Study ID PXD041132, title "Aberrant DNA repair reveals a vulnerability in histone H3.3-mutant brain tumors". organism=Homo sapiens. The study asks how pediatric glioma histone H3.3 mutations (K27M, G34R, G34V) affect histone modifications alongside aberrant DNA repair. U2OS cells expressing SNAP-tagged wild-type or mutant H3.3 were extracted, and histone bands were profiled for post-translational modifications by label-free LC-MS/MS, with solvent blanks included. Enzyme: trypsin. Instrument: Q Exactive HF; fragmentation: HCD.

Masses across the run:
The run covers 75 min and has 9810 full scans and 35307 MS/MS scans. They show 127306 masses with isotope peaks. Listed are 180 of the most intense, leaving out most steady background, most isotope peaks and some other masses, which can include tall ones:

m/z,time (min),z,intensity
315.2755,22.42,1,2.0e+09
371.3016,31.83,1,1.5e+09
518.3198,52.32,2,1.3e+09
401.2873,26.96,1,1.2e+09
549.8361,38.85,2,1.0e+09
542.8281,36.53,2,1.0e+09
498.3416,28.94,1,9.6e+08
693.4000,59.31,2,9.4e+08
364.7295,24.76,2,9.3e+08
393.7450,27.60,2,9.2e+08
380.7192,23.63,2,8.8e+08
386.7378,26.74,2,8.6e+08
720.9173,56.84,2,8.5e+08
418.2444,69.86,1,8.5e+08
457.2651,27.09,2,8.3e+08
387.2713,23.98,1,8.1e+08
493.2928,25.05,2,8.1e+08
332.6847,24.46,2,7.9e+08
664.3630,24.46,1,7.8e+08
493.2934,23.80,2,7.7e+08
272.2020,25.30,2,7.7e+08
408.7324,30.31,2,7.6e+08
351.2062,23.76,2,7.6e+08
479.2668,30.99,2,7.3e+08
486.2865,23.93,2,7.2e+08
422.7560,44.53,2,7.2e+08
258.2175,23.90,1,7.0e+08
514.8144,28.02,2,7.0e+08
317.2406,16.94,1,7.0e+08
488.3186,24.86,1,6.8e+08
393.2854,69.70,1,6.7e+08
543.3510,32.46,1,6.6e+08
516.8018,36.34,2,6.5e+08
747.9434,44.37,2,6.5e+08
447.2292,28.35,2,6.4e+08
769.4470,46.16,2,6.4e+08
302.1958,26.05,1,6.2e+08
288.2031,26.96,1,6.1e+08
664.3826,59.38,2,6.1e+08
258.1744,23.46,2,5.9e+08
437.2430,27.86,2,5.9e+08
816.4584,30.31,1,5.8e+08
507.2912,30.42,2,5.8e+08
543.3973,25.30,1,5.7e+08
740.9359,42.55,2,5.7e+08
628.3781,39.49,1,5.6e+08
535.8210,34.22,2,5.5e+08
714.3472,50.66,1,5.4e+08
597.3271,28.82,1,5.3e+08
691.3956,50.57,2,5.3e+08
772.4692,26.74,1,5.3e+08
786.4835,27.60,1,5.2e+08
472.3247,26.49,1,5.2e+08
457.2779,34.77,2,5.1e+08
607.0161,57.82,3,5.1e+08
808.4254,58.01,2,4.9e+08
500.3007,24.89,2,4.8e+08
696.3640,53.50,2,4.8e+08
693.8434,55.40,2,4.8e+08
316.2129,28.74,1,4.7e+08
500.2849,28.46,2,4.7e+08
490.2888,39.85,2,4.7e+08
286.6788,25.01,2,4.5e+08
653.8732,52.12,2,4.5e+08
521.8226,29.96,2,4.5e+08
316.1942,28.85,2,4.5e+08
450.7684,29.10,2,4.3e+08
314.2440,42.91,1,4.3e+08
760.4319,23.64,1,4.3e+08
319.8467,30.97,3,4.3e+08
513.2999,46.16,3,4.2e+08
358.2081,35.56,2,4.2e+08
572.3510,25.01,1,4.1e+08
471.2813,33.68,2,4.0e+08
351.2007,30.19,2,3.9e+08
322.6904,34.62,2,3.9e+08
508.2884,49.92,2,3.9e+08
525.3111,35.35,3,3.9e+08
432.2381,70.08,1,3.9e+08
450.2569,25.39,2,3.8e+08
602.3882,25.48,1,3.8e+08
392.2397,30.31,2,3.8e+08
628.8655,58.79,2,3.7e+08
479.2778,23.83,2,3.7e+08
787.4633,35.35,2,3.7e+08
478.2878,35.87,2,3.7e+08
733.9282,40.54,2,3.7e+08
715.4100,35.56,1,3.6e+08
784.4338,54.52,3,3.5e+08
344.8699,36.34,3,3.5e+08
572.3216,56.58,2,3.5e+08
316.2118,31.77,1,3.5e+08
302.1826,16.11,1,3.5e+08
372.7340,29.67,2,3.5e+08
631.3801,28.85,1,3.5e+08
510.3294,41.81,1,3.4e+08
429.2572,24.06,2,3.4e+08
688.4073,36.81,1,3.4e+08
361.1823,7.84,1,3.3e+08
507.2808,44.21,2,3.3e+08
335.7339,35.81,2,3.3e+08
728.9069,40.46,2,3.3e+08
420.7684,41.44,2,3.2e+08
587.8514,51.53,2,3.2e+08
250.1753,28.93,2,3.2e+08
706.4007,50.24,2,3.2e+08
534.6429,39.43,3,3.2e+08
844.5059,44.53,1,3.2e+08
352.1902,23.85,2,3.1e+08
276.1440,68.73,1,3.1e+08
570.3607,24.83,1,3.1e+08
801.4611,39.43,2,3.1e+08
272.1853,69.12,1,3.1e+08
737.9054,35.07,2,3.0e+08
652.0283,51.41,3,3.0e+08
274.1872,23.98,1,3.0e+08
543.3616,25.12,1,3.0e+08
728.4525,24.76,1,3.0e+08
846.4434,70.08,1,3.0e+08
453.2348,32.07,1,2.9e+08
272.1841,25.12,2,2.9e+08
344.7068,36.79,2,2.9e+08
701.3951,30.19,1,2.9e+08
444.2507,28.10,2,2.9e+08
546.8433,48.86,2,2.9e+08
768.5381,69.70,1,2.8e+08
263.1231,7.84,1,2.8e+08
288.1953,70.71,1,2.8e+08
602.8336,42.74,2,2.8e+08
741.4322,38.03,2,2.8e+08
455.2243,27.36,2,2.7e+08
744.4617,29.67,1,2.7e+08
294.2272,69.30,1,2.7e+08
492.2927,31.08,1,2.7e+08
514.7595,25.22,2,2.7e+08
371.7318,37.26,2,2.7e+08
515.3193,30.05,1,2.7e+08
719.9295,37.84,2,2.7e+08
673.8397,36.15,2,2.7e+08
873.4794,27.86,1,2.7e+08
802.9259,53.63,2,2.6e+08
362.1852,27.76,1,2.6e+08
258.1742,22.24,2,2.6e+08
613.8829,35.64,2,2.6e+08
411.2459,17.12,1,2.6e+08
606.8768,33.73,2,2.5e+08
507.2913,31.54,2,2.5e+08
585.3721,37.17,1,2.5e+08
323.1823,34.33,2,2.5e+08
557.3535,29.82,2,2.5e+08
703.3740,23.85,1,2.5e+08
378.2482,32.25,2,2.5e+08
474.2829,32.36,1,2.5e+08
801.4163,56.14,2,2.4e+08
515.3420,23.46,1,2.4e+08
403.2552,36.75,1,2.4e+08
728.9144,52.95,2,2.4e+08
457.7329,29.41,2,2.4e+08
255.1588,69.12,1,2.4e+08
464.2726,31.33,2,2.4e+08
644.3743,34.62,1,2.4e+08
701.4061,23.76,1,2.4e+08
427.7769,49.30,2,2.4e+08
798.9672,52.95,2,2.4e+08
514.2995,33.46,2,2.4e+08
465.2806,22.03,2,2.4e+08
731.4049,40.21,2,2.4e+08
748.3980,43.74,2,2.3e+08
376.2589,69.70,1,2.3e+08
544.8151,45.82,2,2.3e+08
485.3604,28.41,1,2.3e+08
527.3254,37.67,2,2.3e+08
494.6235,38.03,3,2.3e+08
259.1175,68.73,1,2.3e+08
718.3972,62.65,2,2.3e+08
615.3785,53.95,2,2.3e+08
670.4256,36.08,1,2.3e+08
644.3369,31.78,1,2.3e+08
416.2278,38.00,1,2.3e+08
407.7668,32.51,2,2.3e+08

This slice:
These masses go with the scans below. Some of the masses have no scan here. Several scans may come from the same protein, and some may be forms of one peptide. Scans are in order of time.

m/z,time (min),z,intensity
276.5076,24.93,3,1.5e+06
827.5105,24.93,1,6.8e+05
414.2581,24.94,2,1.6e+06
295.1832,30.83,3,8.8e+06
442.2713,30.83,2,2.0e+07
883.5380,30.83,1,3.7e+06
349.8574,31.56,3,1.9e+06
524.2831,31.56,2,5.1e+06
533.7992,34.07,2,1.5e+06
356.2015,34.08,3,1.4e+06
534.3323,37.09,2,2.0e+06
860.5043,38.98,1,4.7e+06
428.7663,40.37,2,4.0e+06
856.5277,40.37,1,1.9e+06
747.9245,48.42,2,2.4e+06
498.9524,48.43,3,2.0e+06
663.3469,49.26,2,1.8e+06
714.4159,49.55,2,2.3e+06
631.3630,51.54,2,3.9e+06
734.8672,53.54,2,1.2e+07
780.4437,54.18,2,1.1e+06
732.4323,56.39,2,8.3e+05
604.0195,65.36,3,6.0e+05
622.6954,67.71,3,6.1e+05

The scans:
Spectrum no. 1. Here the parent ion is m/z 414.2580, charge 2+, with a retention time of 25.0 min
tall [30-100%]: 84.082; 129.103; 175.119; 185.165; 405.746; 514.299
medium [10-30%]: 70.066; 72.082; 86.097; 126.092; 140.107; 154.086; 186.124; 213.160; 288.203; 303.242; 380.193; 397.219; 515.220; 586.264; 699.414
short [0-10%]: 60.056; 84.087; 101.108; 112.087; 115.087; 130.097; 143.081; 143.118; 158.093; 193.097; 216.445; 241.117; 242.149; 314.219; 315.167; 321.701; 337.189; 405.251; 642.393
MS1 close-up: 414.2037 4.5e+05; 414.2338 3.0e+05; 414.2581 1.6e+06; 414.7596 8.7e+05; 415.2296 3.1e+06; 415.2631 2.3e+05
Ions assigned:
175.119	y1
288.203	y2
514.299	y4
642.393	y5
321.701	y5²⁺
699.414	y6
186.124	b2
314.219	b3
158.093	y1-NH3
101.108	a1
405.251	parent-H2O²⁺
405.746	parent-NH3²⁺
70.066	imm P
84.082	imm K-NH3
86.097	imm L/I
112.087	imm R-NH3
Candidate: KGKPELR
Certainty: 98%
Source protein: Large ribosomal subunit protein uL14 (RPL23, P62829)

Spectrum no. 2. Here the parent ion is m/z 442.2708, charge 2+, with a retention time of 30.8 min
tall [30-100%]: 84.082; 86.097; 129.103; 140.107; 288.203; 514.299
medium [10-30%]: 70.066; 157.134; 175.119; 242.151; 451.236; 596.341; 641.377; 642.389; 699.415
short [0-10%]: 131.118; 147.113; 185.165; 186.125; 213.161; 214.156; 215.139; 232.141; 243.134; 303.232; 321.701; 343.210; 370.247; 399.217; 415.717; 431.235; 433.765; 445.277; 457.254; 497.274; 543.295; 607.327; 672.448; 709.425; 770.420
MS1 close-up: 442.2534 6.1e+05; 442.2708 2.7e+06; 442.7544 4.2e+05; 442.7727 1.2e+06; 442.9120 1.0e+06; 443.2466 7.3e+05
Against scan 1, this peptide measures about 56.03 Da heavier. The peaks in common include scan 1's y1, y2, y4, y5, y5²⁺ and y6. Moved by the same mass: scan 1's b2 to 242.151, b3 to 370.247.
Ions assigned:
175.119	y1
288.203	y2
514.299	y4
642.389	y5
321.701	y5²⁺
699.415	y6
242.151	b2
370.247	b3
596.341	b5
709.425	b6
497.274	y4-NH3
157.134	a1
214.156	a2
186.125	internal-GK
215.139	internal-EL-CO
243.134	internal-EL
70.066	imm P
84.082	imm K-NH3
86.097	imm L/I
Candidate: K[Propionyl]GKPELR
Certainty: 85%
Source protein: Large ribosomal subunit protein uL14 (RPL23, P62829)

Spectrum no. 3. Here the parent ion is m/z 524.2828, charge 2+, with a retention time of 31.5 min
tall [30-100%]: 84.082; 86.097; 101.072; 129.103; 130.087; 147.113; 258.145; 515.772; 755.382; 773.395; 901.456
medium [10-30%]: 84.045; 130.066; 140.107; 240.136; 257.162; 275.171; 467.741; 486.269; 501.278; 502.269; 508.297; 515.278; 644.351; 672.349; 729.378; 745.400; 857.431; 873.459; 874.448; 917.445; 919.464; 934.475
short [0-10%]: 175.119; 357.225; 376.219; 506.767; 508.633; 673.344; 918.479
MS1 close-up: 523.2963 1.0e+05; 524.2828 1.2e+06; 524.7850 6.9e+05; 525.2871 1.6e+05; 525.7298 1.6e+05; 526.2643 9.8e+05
Ions assigned:
147.113	y1
275.171	y2
376.219	y3
934.475	y7
467.741	y7²⁺
357.225	b3
486.269	b4
672.349	b5
773.395	b6
901.456	b7
129.103	y1-H2O
130.087	y1-NH3
257.162	y2-H2O
258.145	y2-NH3
917.445	y7-NH3
755.382	b6-H2O
644.351	a5
745.400	a6
873.459	a7
515.278	parent-H2O²⁺
515.772	parent-NH3²⁺
84.045	imm E-H2O
84.082	imm K-NH3
86.097	imm L/I
101.072	imm Q
Candidate: ISREWTQK
Certainty: 99%
Source protein: Ubiquitin-conjugating enzyme E2 D3 (UBE2D3, P61077)

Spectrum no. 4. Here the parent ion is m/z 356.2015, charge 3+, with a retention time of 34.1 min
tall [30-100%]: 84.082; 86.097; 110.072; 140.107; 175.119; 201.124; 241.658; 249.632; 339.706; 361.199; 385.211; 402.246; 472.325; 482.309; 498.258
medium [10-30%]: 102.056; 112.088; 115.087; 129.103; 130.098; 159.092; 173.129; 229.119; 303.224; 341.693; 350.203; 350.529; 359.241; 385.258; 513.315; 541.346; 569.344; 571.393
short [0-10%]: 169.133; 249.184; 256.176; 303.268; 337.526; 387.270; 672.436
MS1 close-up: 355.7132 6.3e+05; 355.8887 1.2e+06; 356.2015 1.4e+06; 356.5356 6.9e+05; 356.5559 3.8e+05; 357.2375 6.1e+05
Ions assigned:
175.119	y1
361.199	y2
498.258	y3
249.632	y3²⁺
341.693	y4²⁺
256.176	b2
569.344	b4
541.346	a4
350.529	parent-NH3³⁺
102.056	imm E
110.072	imm H
112.088	imm R-NH3
159.092	imm W
Candidate: RVEK[Propionyl]HWR
Certainty: 90%
Source protein: Eukaryotic translation initiation factor 2 subunit 3 (EIF2S3, P41091) (or a close relative)

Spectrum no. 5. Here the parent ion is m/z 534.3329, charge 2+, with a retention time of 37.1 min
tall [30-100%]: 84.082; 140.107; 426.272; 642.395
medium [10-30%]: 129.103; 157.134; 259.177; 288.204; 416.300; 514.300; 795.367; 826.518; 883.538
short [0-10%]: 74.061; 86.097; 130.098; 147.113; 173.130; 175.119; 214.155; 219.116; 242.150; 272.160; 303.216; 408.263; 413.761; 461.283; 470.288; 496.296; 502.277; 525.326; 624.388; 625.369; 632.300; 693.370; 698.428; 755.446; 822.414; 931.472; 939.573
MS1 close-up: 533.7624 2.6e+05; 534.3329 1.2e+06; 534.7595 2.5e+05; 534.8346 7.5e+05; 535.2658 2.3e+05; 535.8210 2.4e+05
Relative to scan 2, the neutral mass is about 184.12 Da heavier. The peaks in common include scan 2's b2. Moved by the same mass, divided by the ion's charge: that scan's y5 to 826.518 (y6 here), y5²⁺ to 413.761 (y6²⁺ here), y6 to 883.538 (y7 here).
Ions assigned:
147.113	y1
303.216	y2
416.300	y3
642.395	y5
826.518	y6
413.761	y6²⁺
883.538	y7
242.150	b2
426.272	b3
461.283	b7²⁺
129.103	y1-H2O
624.388	y5-H2O
625.369	y5-NH3
408.263	b3-H2O
157.134	a1
214.155	a2
525.326	parent-H2O²⁺
84.082	imm K-NH3
86.097	imm L/I
Candidate: K[Propionyl]GK[Propionyl]PELRK
Certainty: 80%
Alternatives: [Propionyl]-KGK[Propionyl]PELRK (10%)
Too few site-determining ions to place the modification firmly.
Source protein: Large ribosomal subunit protein uL14 (RPL23, P62829)

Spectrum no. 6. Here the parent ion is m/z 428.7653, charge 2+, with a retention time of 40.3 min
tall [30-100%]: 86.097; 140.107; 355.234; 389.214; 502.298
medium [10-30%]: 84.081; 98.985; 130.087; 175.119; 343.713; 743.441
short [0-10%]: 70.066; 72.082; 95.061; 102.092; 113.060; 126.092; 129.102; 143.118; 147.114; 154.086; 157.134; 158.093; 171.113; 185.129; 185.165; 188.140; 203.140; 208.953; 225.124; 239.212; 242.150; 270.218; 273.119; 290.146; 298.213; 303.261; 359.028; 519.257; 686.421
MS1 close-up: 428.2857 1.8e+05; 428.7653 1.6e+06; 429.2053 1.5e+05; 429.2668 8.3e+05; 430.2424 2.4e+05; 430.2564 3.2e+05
Ions assigned:
175.119	y1
290.146	y2
389.214	y3
502.298	y4
686.421	y5
343.713	y5²⁺
743.441	y6
171.113	b2
355.234	b3
158.093	y1-NH3
273.119	y2-NH3
143.118	a2
242.150	internal-GK[Propionyl]
270.218	internal-K[Propionyl]I-CO
298.213	internal-K[Propionyl]I
72.082	imm V
86.097	imm L/I
Candidate: LGK[Propionyl]IVDR
Certainty: 90%
Source protein: Reticulocalbin-1 (RCN1, Q15293)

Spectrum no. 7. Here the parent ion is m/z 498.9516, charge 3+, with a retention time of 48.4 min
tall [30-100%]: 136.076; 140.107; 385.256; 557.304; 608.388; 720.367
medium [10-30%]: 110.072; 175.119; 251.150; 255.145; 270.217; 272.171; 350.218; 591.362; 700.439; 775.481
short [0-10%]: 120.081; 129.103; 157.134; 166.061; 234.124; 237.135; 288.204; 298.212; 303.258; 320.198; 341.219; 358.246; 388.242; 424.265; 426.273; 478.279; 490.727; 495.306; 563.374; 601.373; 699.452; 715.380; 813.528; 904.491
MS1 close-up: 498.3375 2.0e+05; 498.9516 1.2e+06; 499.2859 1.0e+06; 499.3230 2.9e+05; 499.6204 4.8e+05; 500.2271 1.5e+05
Ions assigned:
175.119	y1
272.171	y2
385.256	y3
557.304	y5
720.367	y6
904.491	y7
251.150	b2
350.218	b3
591.362	b5
775.481	b6
388.242	b6²⁺
255.145	y2-NH3
237.135	internal-HV
341.219	internal-VGK[Propionyl]
426.273	internal-GK[Propionyl]K[Propionyl]
478.279	internal-HVGK[Propionyl]
110.072	imm H
136.076	imm Y
Candidate: IHVGK[Propionyl]K[Propionyl]YGDIPR
Certainty: 90%
Source protein: U6 snRNA-associated Sm-like protein LSm1 (LSM1, O15116)

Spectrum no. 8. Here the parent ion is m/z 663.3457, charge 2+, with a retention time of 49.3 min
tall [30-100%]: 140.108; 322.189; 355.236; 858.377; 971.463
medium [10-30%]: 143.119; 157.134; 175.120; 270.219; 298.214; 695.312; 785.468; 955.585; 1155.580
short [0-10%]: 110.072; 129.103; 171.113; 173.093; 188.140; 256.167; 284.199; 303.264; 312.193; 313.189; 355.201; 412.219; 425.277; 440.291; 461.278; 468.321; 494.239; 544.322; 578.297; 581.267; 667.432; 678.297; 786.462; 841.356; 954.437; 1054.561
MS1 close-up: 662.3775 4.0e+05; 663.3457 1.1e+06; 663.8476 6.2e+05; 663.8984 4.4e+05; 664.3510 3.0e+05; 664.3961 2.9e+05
Ions assigned:
175.120	y1
322.189	y2
494.239	y4
581.267	y5
695.312	y6
858.377	y7
971.463	y8
1155.580	y9
578.297	y9²⁺
171.113	b2
355.236	b3
468.321	b4
841.356	y7-NH3
954.437	y8-NH3
143.119	a2
270.219	internal-K[Propionyl]L-CO
284.199	internal-VK[Propionyl]
298.214	internal-K[Propionyl]L
461.278	internal-K[Propionyl]LY
Candidate: AVK[Propionyl]LYNSGDFR
Certainty: 90%
Source protein: Endoplasmic reticulum protein SC65 (P3H4, Q92791)

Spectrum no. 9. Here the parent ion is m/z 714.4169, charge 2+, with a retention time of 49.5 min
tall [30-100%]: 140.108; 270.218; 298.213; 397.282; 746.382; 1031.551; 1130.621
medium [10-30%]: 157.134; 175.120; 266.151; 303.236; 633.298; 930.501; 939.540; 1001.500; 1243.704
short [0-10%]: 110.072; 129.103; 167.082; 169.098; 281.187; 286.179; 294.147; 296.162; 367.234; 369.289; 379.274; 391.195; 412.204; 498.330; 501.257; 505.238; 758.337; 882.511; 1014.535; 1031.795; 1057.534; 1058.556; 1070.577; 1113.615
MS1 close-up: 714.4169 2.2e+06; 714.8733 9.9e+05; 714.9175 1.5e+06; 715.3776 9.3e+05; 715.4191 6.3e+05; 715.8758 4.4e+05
Ions assigned:
175.120	y1
391.195	y3
505.238	y4
633.298	y5
746.382	y6
930.501	y7
1031.551	y8
1130.621	y9
1243.704	y10
298.213	b2
397.282	b3
498.330	b4
281.187	b2-NH3
379.274	b3-H2O
157.134	a1
270.218	a2
369.289	a3
286.179	internal-TK[Propionyl]
Candidate: K[Propionyl]LVTK[Propionyl]LQNSER
Certainty: 85%
Alternatives: [Propionyl]-KLVTK[Propionyl]LQNSER (5%)
Too few site-determining ions to place the modification firmly.
Source protein: Nuclear protein 1 (NUPR1, O60356)

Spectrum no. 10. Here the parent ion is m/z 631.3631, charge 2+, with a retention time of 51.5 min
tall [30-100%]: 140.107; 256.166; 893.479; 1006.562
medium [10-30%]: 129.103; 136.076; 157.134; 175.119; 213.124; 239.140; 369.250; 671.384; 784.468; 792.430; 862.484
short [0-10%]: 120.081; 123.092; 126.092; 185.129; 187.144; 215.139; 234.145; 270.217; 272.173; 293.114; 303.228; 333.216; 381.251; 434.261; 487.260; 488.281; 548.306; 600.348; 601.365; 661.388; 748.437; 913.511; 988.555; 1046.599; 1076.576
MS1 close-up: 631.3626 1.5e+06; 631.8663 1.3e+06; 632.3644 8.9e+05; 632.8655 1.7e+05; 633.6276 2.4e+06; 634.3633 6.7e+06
Ions assigned:
234.145	y2
333.216	y3
434.261	y4
548.306	y5
661.388	y6
792.430	y7
893.479	y8
1006.562	y9
256.166	b2
369.250	b3
129.103	y1-H2O
988.555	y9-H2O
239.140	b2-NH3
187.144	internal-LT-CO
215.139	internal-LT
Candidate: AK[Propionyl]LTMLNTVSK
Certainty: 90%
Source protein: Endophilin-A2 (SH3GL1, Q99961)

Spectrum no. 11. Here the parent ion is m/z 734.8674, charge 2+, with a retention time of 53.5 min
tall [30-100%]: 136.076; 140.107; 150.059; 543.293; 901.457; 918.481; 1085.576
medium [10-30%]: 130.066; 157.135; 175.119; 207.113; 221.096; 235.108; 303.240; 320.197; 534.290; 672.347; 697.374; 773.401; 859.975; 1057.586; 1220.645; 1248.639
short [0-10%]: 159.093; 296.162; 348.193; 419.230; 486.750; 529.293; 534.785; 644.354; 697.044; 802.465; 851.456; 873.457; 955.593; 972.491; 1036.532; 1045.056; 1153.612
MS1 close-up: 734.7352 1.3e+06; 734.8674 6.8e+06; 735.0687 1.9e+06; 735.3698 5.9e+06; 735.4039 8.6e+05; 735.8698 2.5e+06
Against scan 3, this peptide measures about 421.17 Da heavier. Recurring here: scan 3's b5, b6 and b7.
Ions assigned:
150.059	y1
221.096	y2
672.347	b5
773.401	b6
901.457	b7
1085.576	b8
543.293	b8²⁺
1248.639	b9
534.290	b8-H2O²⁺
644.354	a5
873.457	a7
1057.586	a8
1220.645	a9
419.230	internal-K[Propionyl]YA
136.076	imm Y
159.093	imm W
Candidate: ISREWTQK[Propionyl]YAM
Certainty: 90%
Source protein: Ubiquitin-conjugating enzyme E2 D3 (UBE2D3, P61077)

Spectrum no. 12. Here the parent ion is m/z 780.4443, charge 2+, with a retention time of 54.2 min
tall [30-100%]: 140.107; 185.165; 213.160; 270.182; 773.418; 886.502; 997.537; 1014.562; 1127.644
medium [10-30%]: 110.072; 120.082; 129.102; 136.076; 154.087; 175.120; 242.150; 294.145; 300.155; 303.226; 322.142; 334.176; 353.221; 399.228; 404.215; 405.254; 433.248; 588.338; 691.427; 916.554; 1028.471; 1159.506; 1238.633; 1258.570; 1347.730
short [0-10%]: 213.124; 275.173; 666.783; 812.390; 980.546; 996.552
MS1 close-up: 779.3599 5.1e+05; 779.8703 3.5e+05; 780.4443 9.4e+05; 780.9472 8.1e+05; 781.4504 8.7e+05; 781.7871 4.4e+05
Ions assigned:
275.173	y3
404.215	y4
588.338	y5
773.418	y7
886.502	y8
1014.562	y9
1127.644	y10
1347.730	y12
213.160	b2
270.182	b3
433.248	b4
129.102	y1-H2O
996.552	y9-H2O
997.537	y9-NH3
185.165	a2
242.150	internal-IQ
334.176	internal-LGY
136.076	imm Y
Candidate: VLGYIQLGQK[Propionyl]EGAK
Certainty: 90%
Source protein: Aldehyde dehydrogenase X, mitochondrial (ALDH1B1, P30837)

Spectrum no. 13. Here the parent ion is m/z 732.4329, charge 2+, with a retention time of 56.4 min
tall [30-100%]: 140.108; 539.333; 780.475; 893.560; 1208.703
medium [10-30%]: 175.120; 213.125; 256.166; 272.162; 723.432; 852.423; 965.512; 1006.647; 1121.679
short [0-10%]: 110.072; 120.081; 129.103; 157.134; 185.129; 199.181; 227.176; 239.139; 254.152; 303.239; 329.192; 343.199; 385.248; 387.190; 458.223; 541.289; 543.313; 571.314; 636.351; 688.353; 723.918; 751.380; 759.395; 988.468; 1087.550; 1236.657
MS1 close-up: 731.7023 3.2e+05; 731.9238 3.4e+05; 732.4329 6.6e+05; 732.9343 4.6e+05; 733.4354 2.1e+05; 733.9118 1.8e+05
Ions assigned:
175.120	y1
329.192	y3
539.333	y5
780.475	y7
893.560	y8
1006.647	y9
1121.679	y10
1208.703	y11
256.166	b2
343.199	b3
458.223	b4
571.314	b5
239.139	b2-NH3
543.313	a5
723.432	parent-H2O²⁺
723.918	parent-NH3²⁺
199.181	internal-LL-CO
227.176	internal-LL
254.152	internal-K[Propionyl]S-H2O
272.162	internal-K[Propionyl]S
387.190	internal-K[Propionyl]SD
Candidate: AK[Propionyl]SDLLGK[Propionyl]PLGPR
Certainty: 90%
Source protein: Ribonucleoprotein PTB-binding 1 (RAVER1, Q8IY67)

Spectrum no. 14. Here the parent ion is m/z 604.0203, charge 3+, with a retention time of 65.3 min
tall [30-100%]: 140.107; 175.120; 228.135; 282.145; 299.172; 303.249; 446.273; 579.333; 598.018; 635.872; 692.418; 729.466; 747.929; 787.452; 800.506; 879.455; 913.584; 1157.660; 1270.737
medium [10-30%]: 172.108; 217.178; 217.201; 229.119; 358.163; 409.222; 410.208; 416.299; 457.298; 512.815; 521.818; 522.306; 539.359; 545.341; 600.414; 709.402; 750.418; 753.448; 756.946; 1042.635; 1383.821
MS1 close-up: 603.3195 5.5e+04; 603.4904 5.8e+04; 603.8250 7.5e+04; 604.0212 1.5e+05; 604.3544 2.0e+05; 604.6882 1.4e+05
Ions assigned:
175.120	y1
416.299	y3
600.414	y4
729.466	y5
800.506	y6
913.584	y7
457.298	y7²⁺
1042.635	y8
521.818	y8²⁺
1157.660	y9
579.333	y9²⁺
1270.737	y10
635.872	y10²⁺
1383.821	y11
692.418	y11²⁺
299.172	b3
512.815	y8-H2O²⁺
747.929	y12-NH3²⁺
282.145	b3-NH3
409.222	b4-H2O
410.208	b4-NH3
522.306	b5-H2O
750.418	b7-H2O
879.455	b8-H2O
172.108	a2
598.018	parent-H2O³⁺
228.135	internal-VQ
229.119	internal-LD
358.163	internal-LDE
Candidate: QAVQILDELAEK[Propionyl]LKR
Certainty: 85%
Source protein: Endophilin-A2 (SH3GL1, Q99961)

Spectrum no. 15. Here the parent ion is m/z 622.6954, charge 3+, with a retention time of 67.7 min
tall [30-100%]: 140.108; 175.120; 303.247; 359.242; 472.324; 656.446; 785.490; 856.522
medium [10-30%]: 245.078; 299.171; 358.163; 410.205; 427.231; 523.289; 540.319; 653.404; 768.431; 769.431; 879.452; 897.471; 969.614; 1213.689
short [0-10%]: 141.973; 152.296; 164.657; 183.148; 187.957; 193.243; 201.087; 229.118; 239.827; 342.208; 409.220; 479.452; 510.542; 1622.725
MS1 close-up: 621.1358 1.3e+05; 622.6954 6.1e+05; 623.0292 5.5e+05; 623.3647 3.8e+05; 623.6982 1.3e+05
Compared with scan 14, this peptide measures about 56.03 Da heavier. Shared peaks include scan 14's b3 and y1. Shifted by that mass: that scan's y3 to 472.324, y4 to 656.446, y5 to 785.490, y6 to 856.522, y7 to 969.614.
Ions assigned:
175.120	y1
359.242	y2
472.324	y3
656.446	y4
785.490	y5
856.522	y6
969.614	y7
1213.689	y9
299.171	b3
427.231	b4
540.319	b5
653.404	b6
768.431	b7
897.471	b8
342.208	y2-NH3
409.220	b4-H2O
410.205	b4-NH3
523.289	b5-NH3
879.452	b8-H2O
201.087	internal-AE
229.118	internal-LD
245.078	internal-DE
358.163	internal-LDE
769.431	b7 M+1
Candidate: QAVQILDELAEK[Propionyl]LK[Propionyl]R
Certainty: 90%
Source protein: Endophilin-A2 (SH3GL1, Q99961)

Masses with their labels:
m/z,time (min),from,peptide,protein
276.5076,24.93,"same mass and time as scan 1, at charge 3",KGKPELR,RPL23
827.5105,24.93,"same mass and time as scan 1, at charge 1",KGKPELR,RPL23
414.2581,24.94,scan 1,KGKPELR,RPL23
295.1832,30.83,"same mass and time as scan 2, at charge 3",K[Propionyl]GKPELR,RPL23
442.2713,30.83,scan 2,K[Propionyl]GKPELR,RPL23
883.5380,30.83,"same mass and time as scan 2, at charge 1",K[Propionyl]GKPELR,RPL23
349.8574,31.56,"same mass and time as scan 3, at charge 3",ISREWTQK,UBE2D3
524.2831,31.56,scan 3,ISREWTQK,UBE2D3
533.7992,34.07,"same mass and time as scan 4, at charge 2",RVEK[Propionyl]HWR,EIF2S3 (or a close relative)
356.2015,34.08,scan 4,RVEK[Propionyl]HWR,EIF2S3 (or a close relative)
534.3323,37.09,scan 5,K[Propionyl]GK[Propionyl]PELRK (site uncertain),RPL23
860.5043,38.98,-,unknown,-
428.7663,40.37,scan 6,LGK[Propionyl]IVDR,RCN1
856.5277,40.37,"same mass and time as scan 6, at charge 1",LGK[Propionyl]IVDR,RCN1
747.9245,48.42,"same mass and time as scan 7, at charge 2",IHVGK[Propionyl]K[Propionyl]YGDIPR,LSM1
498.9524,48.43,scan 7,IHVGK[Propionyl]K[Propionyl]YGDIPR,LSM1
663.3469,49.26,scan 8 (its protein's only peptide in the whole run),AVK[Propionyl]LYNSGDFR,P3H4 (rests on one peptide)
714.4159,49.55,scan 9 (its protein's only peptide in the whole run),K[Propionyl]LVTK[Propionyl]LQNSER (site uncertain),NUPR1 (rests on one peptide)
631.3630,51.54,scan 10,AK[Propionyl]LTMLNTVSK,SH3GL1
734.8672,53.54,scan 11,ISREWTQK[Propionyl]YAM,UBE2D3
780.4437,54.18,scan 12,VLGYIQLGQK[Propionyl]EGAK,ALDH1B1
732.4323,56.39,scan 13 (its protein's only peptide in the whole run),AK[Propionyl]SDLLGK[Propionyl]PLGPR,RAVER1 (rests on one peptide)
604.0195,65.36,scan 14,QAVQILDELAEK[Propionyl]LKR,SH3GL1
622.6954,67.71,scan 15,QAVQILDELAEK[Propionyl]LK[Propionyl]R,SH3GL1

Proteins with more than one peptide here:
- Scans 1, 2 and 5: 2 peptides of Large ribosomal subunit protein uL14 (RPL23, P62829). These scans cover residues 67-74 of its 140 residues.
- Scans 3 and 11: 2 peptides of Ubiquitin-conjugating enzyme E2 D3 (UBE2D3, P61077). These scans cover residues 137-147 of its 147 residues.
- Scans 10, 14 and 15: 2 peptides of Endophilin-A2 (SH3GL1, Q99961). These scans cover residues 66-76 and 228-242 of its 368 residues.